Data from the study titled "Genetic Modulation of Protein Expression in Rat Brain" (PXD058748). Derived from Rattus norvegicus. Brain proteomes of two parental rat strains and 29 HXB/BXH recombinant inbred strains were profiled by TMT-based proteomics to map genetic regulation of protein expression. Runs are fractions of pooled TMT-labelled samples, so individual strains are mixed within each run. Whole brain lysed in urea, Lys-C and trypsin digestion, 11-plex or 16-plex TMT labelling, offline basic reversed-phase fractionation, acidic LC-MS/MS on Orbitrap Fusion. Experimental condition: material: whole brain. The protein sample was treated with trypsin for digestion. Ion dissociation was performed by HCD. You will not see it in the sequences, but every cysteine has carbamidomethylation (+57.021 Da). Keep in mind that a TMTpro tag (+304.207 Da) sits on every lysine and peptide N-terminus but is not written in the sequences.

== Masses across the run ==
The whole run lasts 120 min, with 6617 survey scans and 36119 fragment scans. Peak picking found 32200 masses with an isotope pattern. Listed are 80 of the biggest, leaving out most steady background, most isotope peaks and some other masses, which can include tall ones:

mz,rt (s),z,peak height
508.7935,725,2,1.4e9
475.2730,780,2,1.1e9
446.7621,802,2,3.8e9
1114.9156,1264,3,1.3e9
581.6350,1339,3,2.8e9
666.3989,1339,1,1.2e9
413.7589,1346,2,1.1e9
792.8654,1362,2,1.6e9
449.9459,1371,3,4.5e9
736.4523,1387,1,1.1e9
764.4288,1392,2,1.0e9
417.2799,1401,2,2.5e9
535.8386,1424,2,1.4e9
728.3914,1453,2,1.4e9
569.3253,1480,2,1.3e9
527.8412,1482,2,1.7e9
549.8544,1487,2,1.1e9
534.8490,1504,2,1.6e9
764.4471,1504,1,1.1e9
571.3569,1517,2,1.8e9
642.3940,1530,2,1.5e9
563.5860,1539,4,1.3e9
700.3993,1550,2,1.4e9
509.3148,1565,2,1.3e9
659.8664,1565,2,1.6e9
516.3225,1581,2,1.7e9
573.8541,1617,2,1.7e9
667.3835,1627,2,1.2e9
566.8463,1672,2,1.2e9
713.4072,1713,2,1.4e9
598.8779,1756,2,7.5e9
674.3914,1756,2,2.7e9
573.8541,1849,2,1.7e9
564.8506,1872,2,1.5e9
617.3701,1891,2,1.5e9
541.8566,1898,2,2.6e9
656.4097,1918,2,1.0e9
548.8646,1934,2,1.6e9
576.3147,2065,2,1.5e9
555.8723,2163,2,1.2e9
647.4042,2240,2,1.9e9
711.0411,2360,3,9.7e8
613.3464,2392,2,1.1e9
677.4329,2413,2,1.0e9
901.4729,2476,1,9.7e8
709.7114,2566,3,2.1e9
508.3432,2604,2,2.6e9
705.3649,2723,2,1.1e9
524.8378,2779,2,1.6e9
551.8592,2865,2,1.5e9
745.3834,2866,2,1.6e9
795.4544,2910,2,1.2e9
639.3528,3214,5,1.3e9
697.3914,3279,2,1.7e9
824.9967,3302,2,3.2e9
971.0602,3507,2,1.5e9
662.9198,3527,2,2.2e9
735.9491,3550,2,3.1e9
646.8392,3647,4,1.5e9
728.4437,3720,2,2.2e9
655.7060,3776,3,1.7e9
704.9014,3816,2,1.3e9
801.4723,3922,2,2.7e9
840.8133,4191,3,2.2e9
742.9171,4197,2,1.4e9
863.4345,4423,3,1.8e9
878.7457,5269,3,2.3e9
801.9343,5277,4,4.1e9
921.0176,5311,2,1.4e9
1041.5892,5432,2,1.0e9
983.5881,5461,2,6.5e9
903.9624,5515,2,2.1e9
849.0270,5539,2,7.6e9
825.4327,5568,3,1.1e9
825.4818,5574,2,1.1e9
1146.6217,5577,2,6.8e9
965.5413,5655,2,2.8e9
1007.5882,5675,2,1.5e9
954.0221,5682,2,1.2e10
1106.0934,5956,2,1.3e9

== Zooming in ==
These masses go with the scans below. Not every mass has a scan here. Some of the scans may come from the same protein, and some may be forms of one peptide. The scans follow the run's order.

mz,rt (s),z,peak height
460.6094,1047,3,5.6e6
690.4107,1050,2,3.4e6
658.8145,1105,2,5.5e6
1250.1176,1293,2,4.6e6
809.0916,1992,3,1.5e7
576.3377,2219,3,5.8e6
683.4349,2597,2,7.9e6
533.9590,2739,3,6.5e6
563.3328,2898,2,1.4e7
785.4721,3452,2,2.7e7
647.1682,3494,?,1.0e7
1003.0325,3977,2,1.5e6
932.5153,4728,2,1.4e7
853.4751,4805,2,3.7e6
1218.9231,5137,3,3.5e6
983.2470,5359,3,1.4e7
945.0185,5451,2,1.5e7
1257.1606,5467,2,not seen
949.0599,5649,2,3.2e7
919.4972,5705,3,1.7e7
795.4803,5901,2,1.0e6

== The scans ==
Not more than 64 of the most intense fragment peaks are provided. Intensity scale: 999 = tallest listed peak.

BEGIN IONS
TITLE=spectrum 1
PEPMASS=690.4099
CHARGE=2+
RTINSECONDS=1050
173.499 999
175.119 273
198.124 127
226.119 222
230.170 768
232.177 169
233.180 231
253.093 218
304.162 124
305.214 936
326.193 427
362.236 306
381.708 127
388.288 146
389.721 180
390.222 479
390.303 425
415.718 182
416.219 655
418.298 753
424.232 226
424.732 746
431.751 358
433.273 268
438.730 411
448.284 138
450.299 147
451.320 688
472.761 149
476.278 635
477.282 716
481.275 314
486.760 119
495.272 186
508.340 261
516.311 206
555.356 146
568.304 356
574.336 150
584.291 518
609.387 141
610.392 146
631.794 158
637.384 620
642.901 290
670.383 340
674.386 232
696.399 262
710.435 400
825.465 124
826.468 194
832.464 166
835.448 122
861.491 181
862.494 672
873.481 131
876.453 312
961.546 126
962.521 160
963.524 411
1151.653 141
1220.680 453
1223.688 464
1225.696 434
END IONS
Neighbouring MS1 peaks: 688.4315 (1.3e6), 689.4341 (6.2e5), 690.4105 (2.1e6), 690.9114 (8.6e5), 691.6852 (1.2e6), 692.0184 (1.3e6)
Matches:
* IHDTTGK: very high
From: Fibrinogen gamma chain (Fgg, P02680)
What each peak is: [(305.21, "tag ion"), (418.30, "b1"), (451.32, "y1"), (390.30, "a1"), (710.44, "y4"), (670.38, "b3"), (508.34, "y2"), (962.52, "y6"), (472.76, "y6-18^2"), (555.36, "b2"), (609.39, "y3"), (825.47, "y5")]

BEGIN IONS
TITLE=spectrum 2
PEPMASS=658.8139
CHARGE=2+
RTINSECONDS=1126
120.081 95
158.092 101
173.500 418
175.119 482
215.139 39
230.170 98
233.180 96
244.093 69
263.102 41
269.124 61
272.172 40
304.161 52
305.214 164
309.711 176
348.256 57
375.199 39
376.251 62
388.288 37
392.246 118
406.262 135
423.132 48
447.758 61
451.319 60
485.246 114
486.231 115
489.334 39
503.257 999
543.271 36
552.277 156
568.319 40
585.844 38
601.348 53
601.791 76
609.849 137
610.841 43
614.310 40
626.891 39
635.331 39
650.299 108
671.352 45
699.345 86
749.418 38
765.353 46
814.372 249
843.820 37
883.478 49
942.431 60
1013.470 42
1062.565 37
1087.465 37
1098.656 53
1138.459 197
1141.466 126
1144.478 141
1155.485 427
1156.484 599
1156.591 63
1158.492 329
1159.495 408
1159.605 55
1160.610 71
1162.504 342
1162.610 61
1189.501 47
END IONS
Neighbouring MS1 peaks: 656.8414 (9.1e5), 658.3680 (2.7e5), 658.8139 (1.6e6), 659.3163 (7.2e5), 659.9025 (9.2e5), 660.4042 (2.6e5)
Matches:
* SCFDQAER: very high
From: Isoform 2 of Elongation factor 1-delta (Eef1d, Q68FR9-2) (or a close relative)
What each peak is: [(503.26, "y4"), (175.12, "y1"), (814.37, "b4"), (305.21, "tag ion"), (552.28, "b2"), (392.25, "b1"), (486.23, "y4-17"), (485.25, "y4-18"), (650.30, "precursor-17^2"), (158.09, "y1-17"), (120.08, "immonium F"), (699.35, "b3"), (942.43, "b5"), (304.16, "y2"), (423.13, "int(CFD)"), (765.35, "y6"), (671.35, "a3"), (1013.47, "b6"), (375.20, "y3")]

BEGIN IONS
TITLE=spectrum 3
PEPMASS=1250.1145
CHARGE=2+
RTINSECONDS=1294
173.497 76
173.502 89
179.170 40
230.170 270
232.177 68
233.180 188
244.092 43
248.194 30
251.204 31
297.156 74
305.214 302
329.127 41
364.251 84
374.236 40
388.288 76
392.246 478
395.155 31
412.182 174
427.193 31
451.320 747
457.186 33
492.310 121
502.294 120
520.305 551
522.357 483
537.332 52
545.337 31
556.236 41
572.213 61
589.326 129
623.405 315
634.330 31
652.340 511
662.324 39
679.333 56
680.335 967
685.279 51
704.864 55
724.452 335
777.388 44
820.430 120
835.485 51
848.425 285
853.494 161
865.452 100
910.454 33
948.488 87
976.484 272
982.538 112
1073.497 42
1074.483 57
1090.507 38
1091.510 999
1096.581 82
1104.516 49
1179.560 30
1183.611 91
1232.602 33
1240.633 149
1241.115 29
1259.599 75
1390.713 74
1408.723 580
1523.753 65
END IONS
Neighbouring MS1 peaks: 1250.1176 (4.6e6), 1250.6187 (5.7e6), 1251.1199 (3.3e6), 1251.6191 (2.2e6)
Matches:
* SQCPAQDPAGSNEETTAK: very high
From: NAC alpha domain containing (Nacad, A0ABK0L8A8)
What each peak is: [(1091.51, "b7"), (680.34, "b3"), (451.32, "y1"), (1408.72, "y11"), (520.31, "b2"), (652.34, "a3"), (522.36, "y2"), (392.25, "b1"), (724.45, "y4"), (623.41, "y3"), (305.21, "tag ion"), (848.43, "b5"), (976.48, "b6"), (412.18, "int(PAQD)"), (853.49, "y5"), (1240.63, "y9"), (492.31, "a2"), (502.29, "b2-18"), (820.43, "a5"), (982.54, "y6"), (1183.61, "y8"), (948.49, "a6"), (364.25, "a1"), (1096.58, "y7"), (1259.60, "b9"), (1390.71, "y11-18"), (297.16, "int(PAQ)"), (1523.75, "y12"), (1074.48, "b7-17"), (704.86, "y11^2"), (835.49, "y5-18"), (777.39, "b4"), (244.09, "int(QD)"), (1073.50, "b7-18"), (556.24, "int(PAGSNE)"), (329.13, "int(CPA)"), (662.32, "b3-18"), (910.45, "y15^2"), (457.19, "int(QCPA)"), (427.19, "int(PAGSN)"), (1241.12, "precursor-18^2")]

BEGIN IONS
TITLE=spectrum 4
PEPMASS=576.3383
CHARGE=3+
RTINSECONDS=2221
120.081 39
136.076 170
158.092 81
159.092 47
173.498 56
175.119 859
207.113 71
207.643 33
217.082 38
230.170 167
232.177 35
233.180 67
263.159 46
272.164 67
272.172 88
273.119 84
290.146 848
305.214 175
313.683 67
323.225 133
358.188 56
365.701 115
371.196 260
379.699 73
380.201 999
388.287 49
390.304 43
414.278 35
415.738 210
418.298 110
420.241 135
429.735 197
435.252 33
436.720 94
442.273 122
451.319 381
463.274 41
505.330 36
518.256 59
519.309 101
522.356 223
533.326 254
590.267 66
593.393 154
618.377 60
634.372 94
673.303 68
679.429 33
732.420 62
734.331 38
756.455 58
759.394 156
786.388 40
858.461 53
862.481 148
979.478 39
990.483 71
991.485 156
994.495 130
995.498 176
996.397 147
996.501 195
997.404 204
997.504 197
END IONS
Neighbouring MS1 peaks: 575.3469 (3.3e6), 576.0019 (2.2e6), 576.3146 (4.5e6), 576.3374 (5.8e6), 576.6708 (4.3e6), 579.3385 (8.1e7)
Matches:
* HTTDVIYAAK: very high
From: Catenin alpha 3 (Ctnna3, A0A0G2JX81)
What each peak is: [(380.20, "b4^2"), (451.32, "y1"), (371.20, "b4-18^2"), (522.36, "y2"), (429.74, "b5^2"), (305.21, "tag ion"), (136.08, "immonium Y"), (759.39, "b4"), (593.39, "y3"), (442.27, "b1"), (313.68, "b3-18^2"), (272.16, "b2^2"), (756.46, "y4"), (858.46, "b5"), (263.16, "b2-18^2"), (505.33, "y2-17"), (414.28, "a1")]

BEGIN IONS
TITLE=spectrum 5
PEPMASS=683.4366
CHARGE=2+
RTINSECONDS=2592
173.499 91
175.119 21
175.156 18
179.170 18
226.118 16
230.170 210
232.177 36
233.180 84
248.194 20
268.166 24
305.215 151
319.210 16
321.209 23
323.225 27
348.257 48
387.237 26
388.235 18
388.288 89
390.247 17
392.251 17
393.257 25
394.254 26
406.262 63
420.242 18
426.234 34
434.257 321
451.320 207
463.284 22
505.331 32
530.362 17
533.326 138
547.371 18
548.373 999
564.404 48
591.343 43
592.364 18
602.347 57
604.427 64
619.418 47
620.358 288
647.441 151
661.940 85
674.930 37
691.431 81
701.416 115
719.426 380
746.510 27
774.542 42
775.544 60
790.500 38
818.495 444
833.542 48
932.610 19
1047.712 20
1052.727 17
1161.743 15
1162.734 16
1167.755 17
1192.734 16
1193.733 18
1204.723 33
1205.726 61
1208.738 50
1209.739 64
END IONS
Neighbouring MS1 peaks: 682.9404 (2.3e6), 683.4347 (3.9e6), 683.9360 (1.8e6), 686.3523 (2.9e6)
Matches:
* EVSVVPK: very high
From: Zinc finger FYVE domain-containing protein 1 (Zfyve1, D4A3T4)
What each peak is: [(548.37, "y2"), (818.50, "b5"), (719.43, "b4"), (434.26, "b1"), (620.36, "b3"), (451.32, "y1"), (305.22, "tag ion"), (647.44, "y3"), (533.33, "b2"), (701.42, "b4-18"), (691.43, "a4"), (406.26, "a1"), (602.35, "b3-18"), (833.54, "y5"), (790.50, "a5"), (505.33, "a2"), (746.51, "y4"), (932.61, "y6"), (592.36, "a3"), (530.36, "y2-18")]

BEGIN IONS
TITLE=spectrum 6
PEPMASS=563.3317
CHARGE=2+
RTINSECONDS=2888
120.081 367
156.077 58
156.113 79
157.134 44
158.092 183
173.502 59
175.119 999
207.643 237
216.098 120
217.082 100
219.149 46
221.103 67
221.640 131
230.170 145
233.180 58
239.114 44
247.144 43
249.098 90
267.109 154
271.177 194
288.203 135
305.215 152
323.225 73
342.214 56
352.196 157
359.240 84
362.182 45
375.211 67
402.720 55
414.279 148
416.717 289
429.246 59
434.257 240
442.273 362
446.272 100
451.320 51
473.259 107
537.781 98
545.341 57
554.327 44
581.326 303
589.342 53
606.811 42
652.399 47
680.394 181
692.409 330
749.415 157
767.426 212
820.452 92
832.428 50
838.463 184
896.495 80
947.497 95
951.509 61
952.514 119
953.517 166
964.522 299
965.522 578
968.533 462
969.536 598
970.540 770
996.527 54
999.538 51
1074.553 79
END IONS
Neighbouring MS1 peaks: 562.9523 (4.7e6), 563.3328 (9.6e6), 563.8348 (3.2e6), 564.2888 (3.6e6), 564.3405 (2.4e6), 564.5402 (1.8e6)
Matches:
* EFVSALR: very high
From: Brefeldin A-inhibited guanine nucleotide-exchange protein 2 (Arfgef2, Q7TSU1)
What each peak is: [(175.12, "y1"), (120.08, "immonium F"), (692.41, "y6"), (581.33, "b2"), (434.26, "b1"), (767.43, "b4"), (271.18, "y2-17"), (838.46, "b5"), (158.09, "y1-17"), (680.39, "b3"), (749.42, "b4-18"), (305.22, "tag ion"), (288.20, "y2"), (446.27, "y4"), (820.45, "b5-18"), (359.24, "y3"), (429.25, "y4-17"), (545.34, "y5"), (342.21, "y3-17"), (652.40, "a3"), (554.33, "precursor-18^2")]

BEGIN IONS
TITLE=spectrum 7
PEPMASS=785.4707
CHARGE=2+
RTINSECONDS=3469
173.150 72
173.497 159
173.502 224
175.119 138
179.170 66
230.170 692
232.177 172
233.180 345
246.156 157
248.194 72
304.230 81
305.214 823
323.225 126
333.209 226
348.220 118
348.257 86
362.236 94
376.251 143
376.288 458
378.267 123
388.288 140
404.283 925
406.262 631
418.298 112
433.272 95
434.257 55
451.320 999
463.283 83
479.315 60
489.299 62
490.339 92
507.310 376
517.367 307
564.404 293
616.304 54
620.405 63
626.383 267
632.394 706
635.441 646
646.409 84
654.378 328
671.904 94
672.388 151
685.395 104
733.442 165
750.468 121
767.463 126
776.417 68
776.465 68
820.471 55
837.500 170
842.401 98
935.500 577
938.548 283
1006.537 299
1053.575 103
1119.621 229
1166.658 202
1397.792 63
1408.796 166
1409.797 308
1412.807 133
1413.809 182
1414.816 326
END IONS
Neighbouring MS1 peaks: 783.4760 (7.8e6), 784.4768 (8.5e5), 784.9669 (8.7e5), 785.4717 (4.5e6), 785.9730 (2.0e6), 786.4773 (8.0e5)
Matches:
* VLDTSDALK: very high
From: Dual E2 ubiquitin-conjugating enzyme/E3 ubiquitin-protein ligase BIRC6 (Birc6, A0A0G2JZ53)
What each peak is: [(451.32, "y1"), (404.28, "b1"), (305.21, "tag ion"), (632.39, "b3"), (635.44, "y3"), (935.50, "b6"), (376.29, "a1"), (517.37, "b2"), (1006.54, "b7"), (564.40, "y2"), (938.55, "y6"), (1119.62, "b8"), (1166.66, "y8"), (837.50, "y5"), (733.44, "b4"), (750.47, "y4"), (1053.58, "y7"), (776.47, "precursor-18^2"), (820.47, "b5")]

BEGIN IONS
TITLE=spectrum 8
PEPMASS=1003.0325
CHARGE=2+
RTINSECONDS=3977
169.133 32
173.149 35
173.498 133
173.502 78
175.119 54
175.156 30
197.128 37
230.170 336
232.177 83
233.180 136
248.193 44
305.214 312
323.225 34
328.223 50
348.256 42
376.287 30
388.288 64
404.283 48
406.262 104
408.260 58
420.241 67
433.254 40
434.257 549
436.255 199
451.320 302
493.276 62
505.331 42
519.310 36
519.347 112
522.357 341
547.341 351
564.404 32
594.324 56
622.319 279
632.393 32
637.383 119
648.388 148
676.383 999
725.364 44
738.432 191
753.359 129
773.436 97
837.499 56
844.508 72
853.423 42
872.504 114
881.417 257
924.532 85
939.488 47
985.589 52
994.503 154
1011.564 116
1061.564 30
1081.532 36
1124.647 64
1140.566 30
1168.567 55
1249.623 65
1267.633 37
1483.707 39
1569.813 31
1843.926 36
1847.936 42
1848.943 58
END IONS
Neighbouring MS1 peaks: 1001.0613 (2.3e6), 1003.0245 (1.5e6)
Matches:
* MGEMQLSSVTDAK: very high
From: TIAM Rac1 associated GEF 1 (Tiam1, A0ABK0LCY7)
What each peak is: [(522.36, "y2"), (305.21, "tag ion"), (451.32, "y1"), (622.32, "b3"), (881.42, "b5"), (436.26, "b1"), (738.43, "y4"), (994.50, "b6"), (753.36, "b4"), (637.38, "y3"), (1011.56, "y7"), (924.53, "y6"), (1249.62, "b9-18"), (1124.65, "y8"), (493.28, "b2"), (408.26, "a1"), (594.32, "a3"), (837.50, "y5"), (1168.57, "b8"), (725.36, "a4"), (853.42, "a5"), (505.33, "y2-17"), (1483.71, "b11"), (1267.63, "b9"), (1081.53, "b7"), (1569.81, "y12"), (1140.57, "a8")]

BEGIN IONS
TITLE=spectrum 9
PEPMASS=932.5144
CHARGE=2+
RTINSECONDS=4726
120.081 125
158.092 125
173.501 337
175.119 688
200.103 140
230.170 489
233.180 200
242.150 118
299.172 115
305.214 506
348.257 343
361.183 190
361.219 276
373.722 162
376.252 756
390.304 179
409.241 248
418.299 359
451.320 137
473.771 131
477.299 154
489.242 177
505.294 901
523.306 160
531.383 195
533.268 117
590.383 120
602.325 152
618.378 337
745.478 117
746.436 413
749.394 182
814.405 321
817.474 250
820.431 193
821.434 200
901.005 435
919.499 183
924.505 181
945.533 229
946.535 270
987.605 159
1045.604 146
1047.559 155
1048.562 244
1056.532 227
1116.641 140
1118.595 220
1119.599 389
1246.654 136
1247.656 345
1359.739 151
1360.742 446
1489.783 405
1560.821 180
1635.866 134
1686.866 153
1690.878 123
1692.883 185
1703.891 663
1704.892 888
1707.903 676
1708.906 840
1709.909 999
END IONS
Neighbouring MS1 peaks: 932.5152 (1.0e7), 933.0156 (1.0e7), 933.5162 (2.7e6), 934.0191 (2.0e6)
Matches:
* AELQAQVAFLQGER: very high
From: Striatin 4 (Strn4, A0A8I6AK86)
What each peak is: [(505.29, "b2"), (376.25, "b1"), (175.12, "y1"), (305.21, "tag ion"), (746.44, "b4"), (348.26, "a1"), (618.38, "b3"), (946.54, "b6 13C"), (817.47, "b5"), (945.53, "b6"), (1118.60, "y10"), (821.43, "y7 13C"), (820.43, "y7"), (361.18, "y3"), (919.50, "y8"), (749.39, "y6"), (489.24, "y4"), (1047.56, "y9"), (477.30, "a2"), (602.33, "y5"), (1359.74, "y12"), (1246.65, "y11"), (158.09, "y1-17"), (120.08, "immonium F"), (590.38, "a3"), (299.17, "int(AQV)")]

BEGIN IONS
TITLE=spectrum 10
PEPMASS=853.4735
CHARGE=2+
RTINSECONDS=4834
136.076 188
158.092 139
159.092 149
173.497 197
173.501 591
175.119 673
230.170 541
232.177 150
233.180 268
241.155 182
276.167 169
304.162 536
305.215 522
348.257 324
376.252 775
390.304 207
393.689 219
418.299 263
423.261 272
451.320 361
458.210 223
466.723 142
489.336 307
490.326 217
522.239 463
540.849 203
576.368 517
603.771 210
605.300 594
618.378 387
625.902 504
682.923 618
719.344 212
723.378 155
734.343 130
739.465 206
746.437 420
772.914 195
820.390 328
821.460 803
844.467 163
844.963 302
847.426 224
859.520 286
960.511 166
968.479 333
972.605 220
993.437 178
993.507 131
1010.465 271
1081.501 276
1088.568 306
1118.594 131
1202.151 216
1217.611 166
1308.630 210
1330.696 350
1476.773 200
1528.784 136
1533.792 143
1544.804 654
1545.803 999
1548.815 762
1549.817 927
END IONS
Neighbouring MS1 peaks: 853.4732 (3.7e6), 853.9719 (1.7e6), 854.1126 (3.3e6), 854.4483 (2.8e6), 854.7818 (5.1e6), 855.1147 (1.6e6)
Matches:
* ALEQLLENNTTR: very high
From: Zinc finger FYVE domain-containing protein 1 (Zfyve1, D4A3T4)
What each peak is: [(376.25, "b1"), (175.12, "y1"), (605.30, "y5"), (305.22, "tag ion"), (746.44, "b4"), (618.38, "b3"), (1330.70, "y11"), (348.26, "a1"), (489.34, "b2"), (1088.57, "y9"), (844.96, "precursor-17^2"), (859.52, "b5"), (847.43, "y7"), (972.61, "b6"), (276.17, "y2"), (960.51, "y8"), (1217.61, "y10"), (844.47, "precursor-18^2"), (158.09, "y1-17"), (734.34, "y6")]

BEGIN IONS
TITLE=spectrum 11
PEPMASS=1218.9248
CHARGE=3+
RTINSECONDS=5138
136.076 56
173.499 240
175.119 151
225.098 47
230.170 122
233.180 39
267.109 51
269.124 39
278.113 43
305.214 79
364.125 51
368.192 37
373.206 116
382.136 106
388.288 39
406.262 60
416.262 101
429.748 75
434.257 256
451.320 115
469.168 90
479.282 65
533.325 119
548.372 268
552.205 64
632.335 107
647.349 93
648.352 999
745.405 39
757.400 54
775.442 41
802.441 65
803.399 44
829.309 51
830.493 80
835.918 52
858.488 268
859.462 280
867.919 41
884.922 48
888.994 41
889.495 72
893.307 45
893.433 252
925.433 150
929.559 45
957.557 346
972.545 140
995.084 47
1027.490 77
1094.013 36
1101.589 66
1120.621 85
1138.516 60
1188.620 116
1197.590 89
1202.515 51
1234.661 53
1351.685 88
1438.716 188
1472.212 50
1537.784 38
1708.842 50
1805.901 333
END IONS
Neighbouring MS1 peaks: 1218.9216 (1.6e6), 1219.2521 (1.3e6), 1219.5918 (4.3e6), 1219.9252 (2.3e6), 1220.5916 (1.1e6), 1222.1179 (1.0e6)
Matches:
* EVDPLVYNM[+15.9949]SHEDPGNVSYSEIGGLSEQIR: very high
From: 26S proteasome regulatory subunit 10B (Psmc6, A6KDZ6)
What each peak is: [(648.35, "b3"), (957.56, "b6"), (1805.90, "y17"), (859.46, "y8"), (858.49, "b5"), (434.26, "b1"), (1438.72, "y13"), (175.12, "y1"), (925.43, "b13^2"), (972.55, "y9"), (533.33, "b2"), (1188.62, "y11"), (632.34, "y5"), (382.14, "int(HED)"), (416.26, "y3"), (469.17, "int(SHED)"), (1197.59, "precursor-64^3"), (1351.69, "y12"), (1120.62, "b7"), (830.49, "a5"), (305.21, "tag ion"), (1101.59, "y10"), (802.44, "y7"), (406.26, "a1"), (136.08, "immonium Y"), (1234.66, "b8"), (364.13, "int(HED-18)"), (267.11, "int(HE)"), (1708.84, "y16"), (225.10, "int(SH)"), (929.56, "a6"), (803.40, "b11^2"), (278.11, "int(YN)"), (867.92, "b12^2"), (269.12, "int(PGN)"), (745.41, "b4"), (1537.78, "y14"), (368.19, "int(PGNV)"), (1094.01, "y20^2")]

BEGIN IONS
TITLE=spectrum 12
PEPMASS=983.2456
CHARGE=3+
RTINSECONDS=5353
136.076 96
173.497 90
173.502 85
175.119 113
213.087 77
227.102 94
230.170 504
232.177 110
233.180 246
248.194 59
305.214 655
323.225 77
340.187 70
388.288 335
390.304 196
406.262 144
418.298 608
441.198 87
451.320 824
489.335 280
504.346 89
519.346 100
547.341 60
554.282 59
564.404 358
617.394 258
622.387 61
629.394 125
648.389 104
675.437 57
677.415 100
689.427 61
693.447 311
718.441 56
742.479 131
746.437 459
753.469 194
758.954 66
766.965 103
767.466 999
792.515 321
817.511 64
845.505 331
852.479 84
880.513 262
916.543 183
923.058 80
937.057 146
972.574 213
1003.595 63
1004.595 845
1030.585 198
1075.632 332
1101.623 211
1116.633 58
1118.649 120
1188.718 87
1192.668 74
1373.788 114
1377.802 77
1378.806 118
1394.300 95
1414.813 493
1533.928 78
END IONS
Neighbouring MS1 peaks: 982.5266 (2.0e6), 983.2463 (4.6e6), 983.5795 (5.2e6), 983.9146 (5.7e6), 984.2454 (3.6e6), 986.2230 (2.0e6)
Matches:
* LAQEVANAKPEIAPDVELK: very high
From: Deoxynucleoside triphosphate triphosphohydrolase SAMHD1 (Samhd1, D3Z898)
What each peak is: [(767.47, "b9^2"), (1004.60, "y6"), (451.32, "y1"), (305.21, "tag ion"), (418.30, "b1"), (1414.81, "y10"), (746.44, "b4"), (564.40, "y2"), (1075.63, "y7"), (845.51, "b5"), (792.52, "y4"), (693.45, "y3"), (489.34, "b2"), (880.51, "b11^2"), (617.39, "b3"), (972.57, "b13^2"), (1101.62, "b8"), (1030.59, "b7"), (390.30, "a1"), (916.54, "b6"), (937.06, "b12^2"), (227.10, "int(PE)"), (504.35, "int(AK)"), (441.20, "int(PDVE)"), (1188.72, "y8"), (1533.93, "b9"), (213.09, "int(PD)"), (1192.67, "b17^2"), (340.19, "int(PEI)"), (758.95, "b9-17^2"), (817.51, "a5"), (689.43, "int(ANAK)"), (554.28, "int(PDVEL)"), (675.44, "y3-18"), (718.44, "a4")]

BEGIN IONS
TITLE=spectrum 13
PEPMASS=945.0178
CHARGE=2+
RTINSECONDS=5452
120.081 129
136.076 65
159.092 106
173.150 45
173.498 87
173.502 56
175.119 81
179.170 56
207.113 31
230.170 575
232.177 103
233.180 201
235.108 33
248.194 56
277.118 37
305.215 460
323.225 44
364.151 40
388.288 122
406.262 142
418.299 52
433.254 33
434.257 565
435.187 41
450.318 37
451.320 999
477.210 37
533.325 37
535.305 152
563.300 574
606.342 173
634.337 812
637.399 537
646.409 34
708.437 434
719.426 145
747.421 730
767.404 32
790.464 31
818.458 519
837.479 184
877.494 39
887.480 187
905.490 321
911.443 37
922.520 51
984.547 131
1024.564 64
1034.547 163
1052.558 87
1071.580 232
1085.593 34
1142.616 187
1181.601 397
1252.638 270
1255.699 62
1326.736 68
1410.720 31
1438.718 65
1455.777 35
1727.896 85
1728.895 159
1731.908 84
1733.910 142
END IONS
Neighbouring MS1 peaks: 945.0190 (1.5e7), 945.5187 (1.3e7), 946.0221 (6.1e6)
Matches:
* EEALASFEAWK: very high
From: Microtubule-associated protein 9 (Map9, D3ZAG3)
What each peak is: [(451.32, "y1"), (634.34, "b3"), (747.42, "b4"), (563.30, "b2"), (434.26, "b1"), (637.40, "y2"), (818.46, "b5"), (305.22, "tag ion"), (708.44, "y3"), (1181.60, "b8"), (905.49, "b6"), (1252.64, "b9"), (1071.58, "y6"), (1142.62, "y7"), (887.48, "b6-18"), (837.48, "y4"), (606.34, "a3"), (1034.55, "b7-18"), (535.31, "a2"), (719.43, "a4"), (406.26, "a1"), (984.55, "y5"), (120.08, "immonium F"), (159.09, "immonium W"), (1052.56, "b7"), (1326.74, "y9"), (1438.72, "b10"), (1024.56, "a7"), (1255.70, "y8"), (435.19, "int(ASFE)"), (364.15, "int(SFE)"), (877.49, "a6"), (277.12, "int(FE)"), (1455.78, "y10"), (235.11, "int(SF)"), (790.46, "a5"), (207.11, "int(SF-28)"), (1410.72, "a10")]

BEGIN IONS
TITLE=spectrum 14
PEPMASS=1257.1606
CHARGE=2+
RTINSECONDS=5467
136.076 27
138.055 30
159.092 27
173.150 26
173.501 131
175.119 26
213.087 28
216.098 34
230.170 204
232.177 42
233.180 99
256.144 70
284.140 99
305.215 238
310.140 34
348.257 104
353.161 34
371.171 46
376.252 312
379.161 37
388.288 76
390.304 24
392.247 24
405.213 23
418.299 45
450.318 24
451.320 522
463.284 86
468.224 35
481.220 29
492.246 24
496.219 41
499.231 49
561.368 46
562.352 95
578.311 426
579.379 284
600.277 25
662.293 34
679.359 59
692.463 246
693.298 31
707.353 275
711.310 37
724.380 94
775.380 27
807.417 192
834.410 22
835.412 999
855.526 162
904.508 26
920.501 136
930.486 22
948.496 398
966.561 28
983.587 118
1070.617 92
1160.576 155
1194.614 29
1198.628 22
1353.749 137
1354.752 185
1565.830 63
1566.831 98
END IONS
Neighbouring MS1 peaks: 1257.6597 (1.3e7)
Matches:
* ASDEQIPDPWSQYLQK: very high
From: Trafficking protein particle complex subunit 8 (Trappc8, A0A8I6AGT6)
What each peak is: [(835.41, "b5"), (451.32, "y1"), (578.31, "b3"), (948.50, "b6"), (376.25, "b1"), (579.38, "y2"), (707.35, "b4"), (692.46, "y3"), (305.22, "tag ion"), (807.42, "a5"), (1354.75, "y8 13C"), (855.53, "y4"), (1160.58, "b8"), (1353.75, "y8"), (920.50, "a6"), (983.59, "y5"), (348.26, "a1"), (284.14, "int(PW)"), (1566.83, "y10 13C"), (562.35, "y2-17"), (1070.62, "y6"), (463.28, "b2"), (256.14, "int(PW-28)"), (1565.83, "y10"), (679.36, "a4"), (499.23, "int(PWSQ)"), (371.17, "int(PWS)"), (561.37, "y2-18"), (496.22, "int(PDPW)"), (379.16, "int(SQY)"), (711.31, "int(PDPWSQ)"), (216.10, "int(SQ)"), (310.14, "int(PDP)"), (353.16, "int(PWS-18)"), (662.29, "int(PWSQY)"), (213.09, "int(PD)"), (966.56, "y5-17"), (159.09, "immonium W"), (136.08, "immonium Y"), (775.38, "int(PWSQYL)"), (492.25, "int(SQYL)"), (405.21, "int(QYL)"), (930.49, "b6-18")]

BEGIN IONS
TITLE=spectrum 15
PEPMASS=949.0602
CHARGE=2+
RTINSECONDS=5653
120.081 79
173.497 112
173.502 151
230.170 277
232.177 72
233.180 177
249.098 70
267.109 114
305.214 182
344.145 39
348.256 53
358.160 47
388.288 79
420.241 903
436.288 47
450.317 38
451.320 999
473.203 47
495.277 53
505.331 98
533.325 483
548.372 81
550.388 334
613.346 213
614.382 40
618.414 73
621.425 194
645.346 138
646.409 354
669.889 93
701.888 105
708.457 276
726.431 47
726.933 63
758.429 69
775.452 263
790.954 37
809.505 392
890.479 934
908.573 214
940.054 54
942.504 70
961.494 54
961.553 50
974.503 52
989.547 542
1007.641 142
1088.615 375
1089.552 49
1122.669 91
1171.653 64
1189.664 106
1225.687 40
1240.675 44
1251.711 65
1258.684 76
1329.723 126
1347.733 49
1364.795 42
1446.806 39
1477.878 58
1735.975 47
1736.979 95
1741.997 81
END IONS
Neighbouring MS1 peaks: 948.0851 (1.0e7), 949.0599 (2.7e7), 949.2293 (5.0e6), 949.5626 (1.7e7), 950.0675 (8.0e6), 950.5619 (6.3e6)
Matches:
* DILEDVVTSAVK: very high
From: Brefeldin A-inhibited guanine nucleotide-exchange protein 2 (Arfgef2, Q7TSU1)
What each peak is: [(451.32, "y1"), (890.48, "b5"), (420.24, "b1"), (989.55, "b6"), (533.33, "b2"), (809.51, "y5"), (1088.62, "b7"), (646.41, "b3"), (550.39, "y2"), (708.46, "y4"), (775.45, "b4"), (908.57, "y6"), (621.43, "y3"), (305.21, "tag ion"), (1007.64, "y7"), (1329.72, "b10-18"), (1189.66, "b8"), (505.33, "a2"), (1122.67, "y8"), (1258.68, "b9-18"), (618.41, "a3"), (1251.71, "y9"), (1171.65, "b8-18"), (1477.88, "y11"), (940.05, "precursor-18^2"), (961.55, "a6"), (1347.73, "b10"), (358.16, "int(LED)"), (1364.80, "y10"), (1446.81, "b11"), (344.15, "int(EDV)")]

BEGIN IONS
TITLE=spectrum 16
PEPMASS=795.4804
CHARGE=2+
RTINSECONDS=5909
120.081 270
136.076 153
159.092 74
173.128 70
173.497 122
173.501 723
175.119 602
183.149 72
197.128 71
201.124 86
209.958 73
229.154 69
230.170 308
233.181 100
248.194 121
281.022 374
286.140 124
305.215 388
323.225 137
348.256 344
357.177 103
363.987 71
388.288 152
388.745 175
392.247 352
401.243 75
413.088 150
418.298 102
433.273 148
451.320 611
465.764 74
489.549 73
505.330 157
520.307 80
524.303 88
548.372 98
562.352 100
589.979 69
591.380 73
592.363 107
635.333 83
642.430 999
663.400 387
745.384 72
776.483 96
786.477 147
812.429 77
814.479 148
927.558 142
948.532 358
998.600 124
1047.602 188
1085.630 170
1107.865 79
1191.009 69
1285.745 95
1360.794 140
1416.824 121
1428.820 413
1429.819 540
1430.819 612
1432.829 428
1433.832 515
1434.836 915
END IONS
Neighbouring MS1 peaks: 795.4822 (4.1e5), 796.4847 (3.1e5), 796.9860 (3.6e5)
Matches:
* SLSALGDVIAALR: very high
From: Kinesin-like protein (Kifc3, A0A8I5ZSI9)
What each peak is: [(642.43, "y6"), (175.12, "y1"), (305.22, "tag ion"), (663.40, "b4"), (948.53, "b7"), (392.25, "b1"), (1047.60, "b8"), (1085.63, "y11"), (505.33, "b2"), (814.48, "y8"), (786.48, "precursor-18^2"), (927.56, "y9"), (286.14, "int(LGD)"), (998.60, "y10"), (592.36, "b3"), (357.18, "int(ALGD)"), (776.48, "b5")]

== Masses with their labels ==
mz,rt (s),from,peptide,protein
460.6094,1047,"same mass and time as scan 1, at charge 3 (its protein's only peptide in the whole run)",IHDTTGK,Fgg (rests on one peptide)
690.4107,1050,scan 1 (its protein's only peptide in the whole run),IHDTTGK,Fgg (rests on one peptide)
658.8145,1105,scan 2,SCFDQAER,Eef1d (or a close relative)
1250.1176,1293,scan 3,SQCPAQDPAGSNEETTAK,Nacad
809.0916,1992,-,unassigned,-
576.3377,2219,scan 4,HTTDVIYAAK,Ctnna3
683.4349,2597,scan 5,EVSVVPK,Zfyve1
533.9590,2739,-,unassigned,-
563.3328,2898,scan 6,EFVSALR,Arfgef2
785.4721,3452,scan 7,VLDTSDALK,Birc6
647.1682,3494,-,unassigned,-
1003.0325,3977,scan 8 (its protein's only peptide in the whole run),MGEMQLSSVTDAK,Tiam1 (rests on one peptide)
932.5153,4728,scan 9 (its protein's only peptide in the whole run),AELQAQVAFLQGER,Strn4 (rests on one peptide)
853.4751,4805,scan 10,ALEQLLENNTTR,Zfyve1
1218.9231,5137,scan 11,EVDPLVYNM[+15.9949]SHEDPGNVSYSEIGGLSEQIR,Psmc6
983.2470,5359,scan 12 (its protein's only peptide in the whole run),LAQEVANAKPEIAPDVELK,Samhd1 (rests on one peptide)
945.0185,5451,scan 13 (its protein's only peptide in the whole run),EEALASFEAWK,Map9 (rests on one peptide)
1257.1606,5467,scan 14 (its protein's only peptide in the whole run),ASDEQIPDPWSQYLQK,Trappc8 (rests on one peptide)
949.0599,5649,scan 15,DILEDVVTSAVK,Arfgef2
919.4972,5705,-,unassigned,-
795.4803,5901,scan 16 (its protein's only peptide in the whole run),SLSALGDVIAALR,Kifc3 (rests on one peptide)

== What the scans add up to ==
- Scans 5 and 10: 2 peptides of Zinc finger FYVE domain-containing protein 1 (Zfyve1, D4A3T4). These scans cover residues 377-388 and 481-487 of its 777 residues.
- Scans 6 and 15: 2 peptides of Brefeldin A-inhibited guanine nucleotide-exchange protein 2 (Arfgef2, Q7TSU1). These scans cover residues 298-309 and 728-734 of its 1791 residues.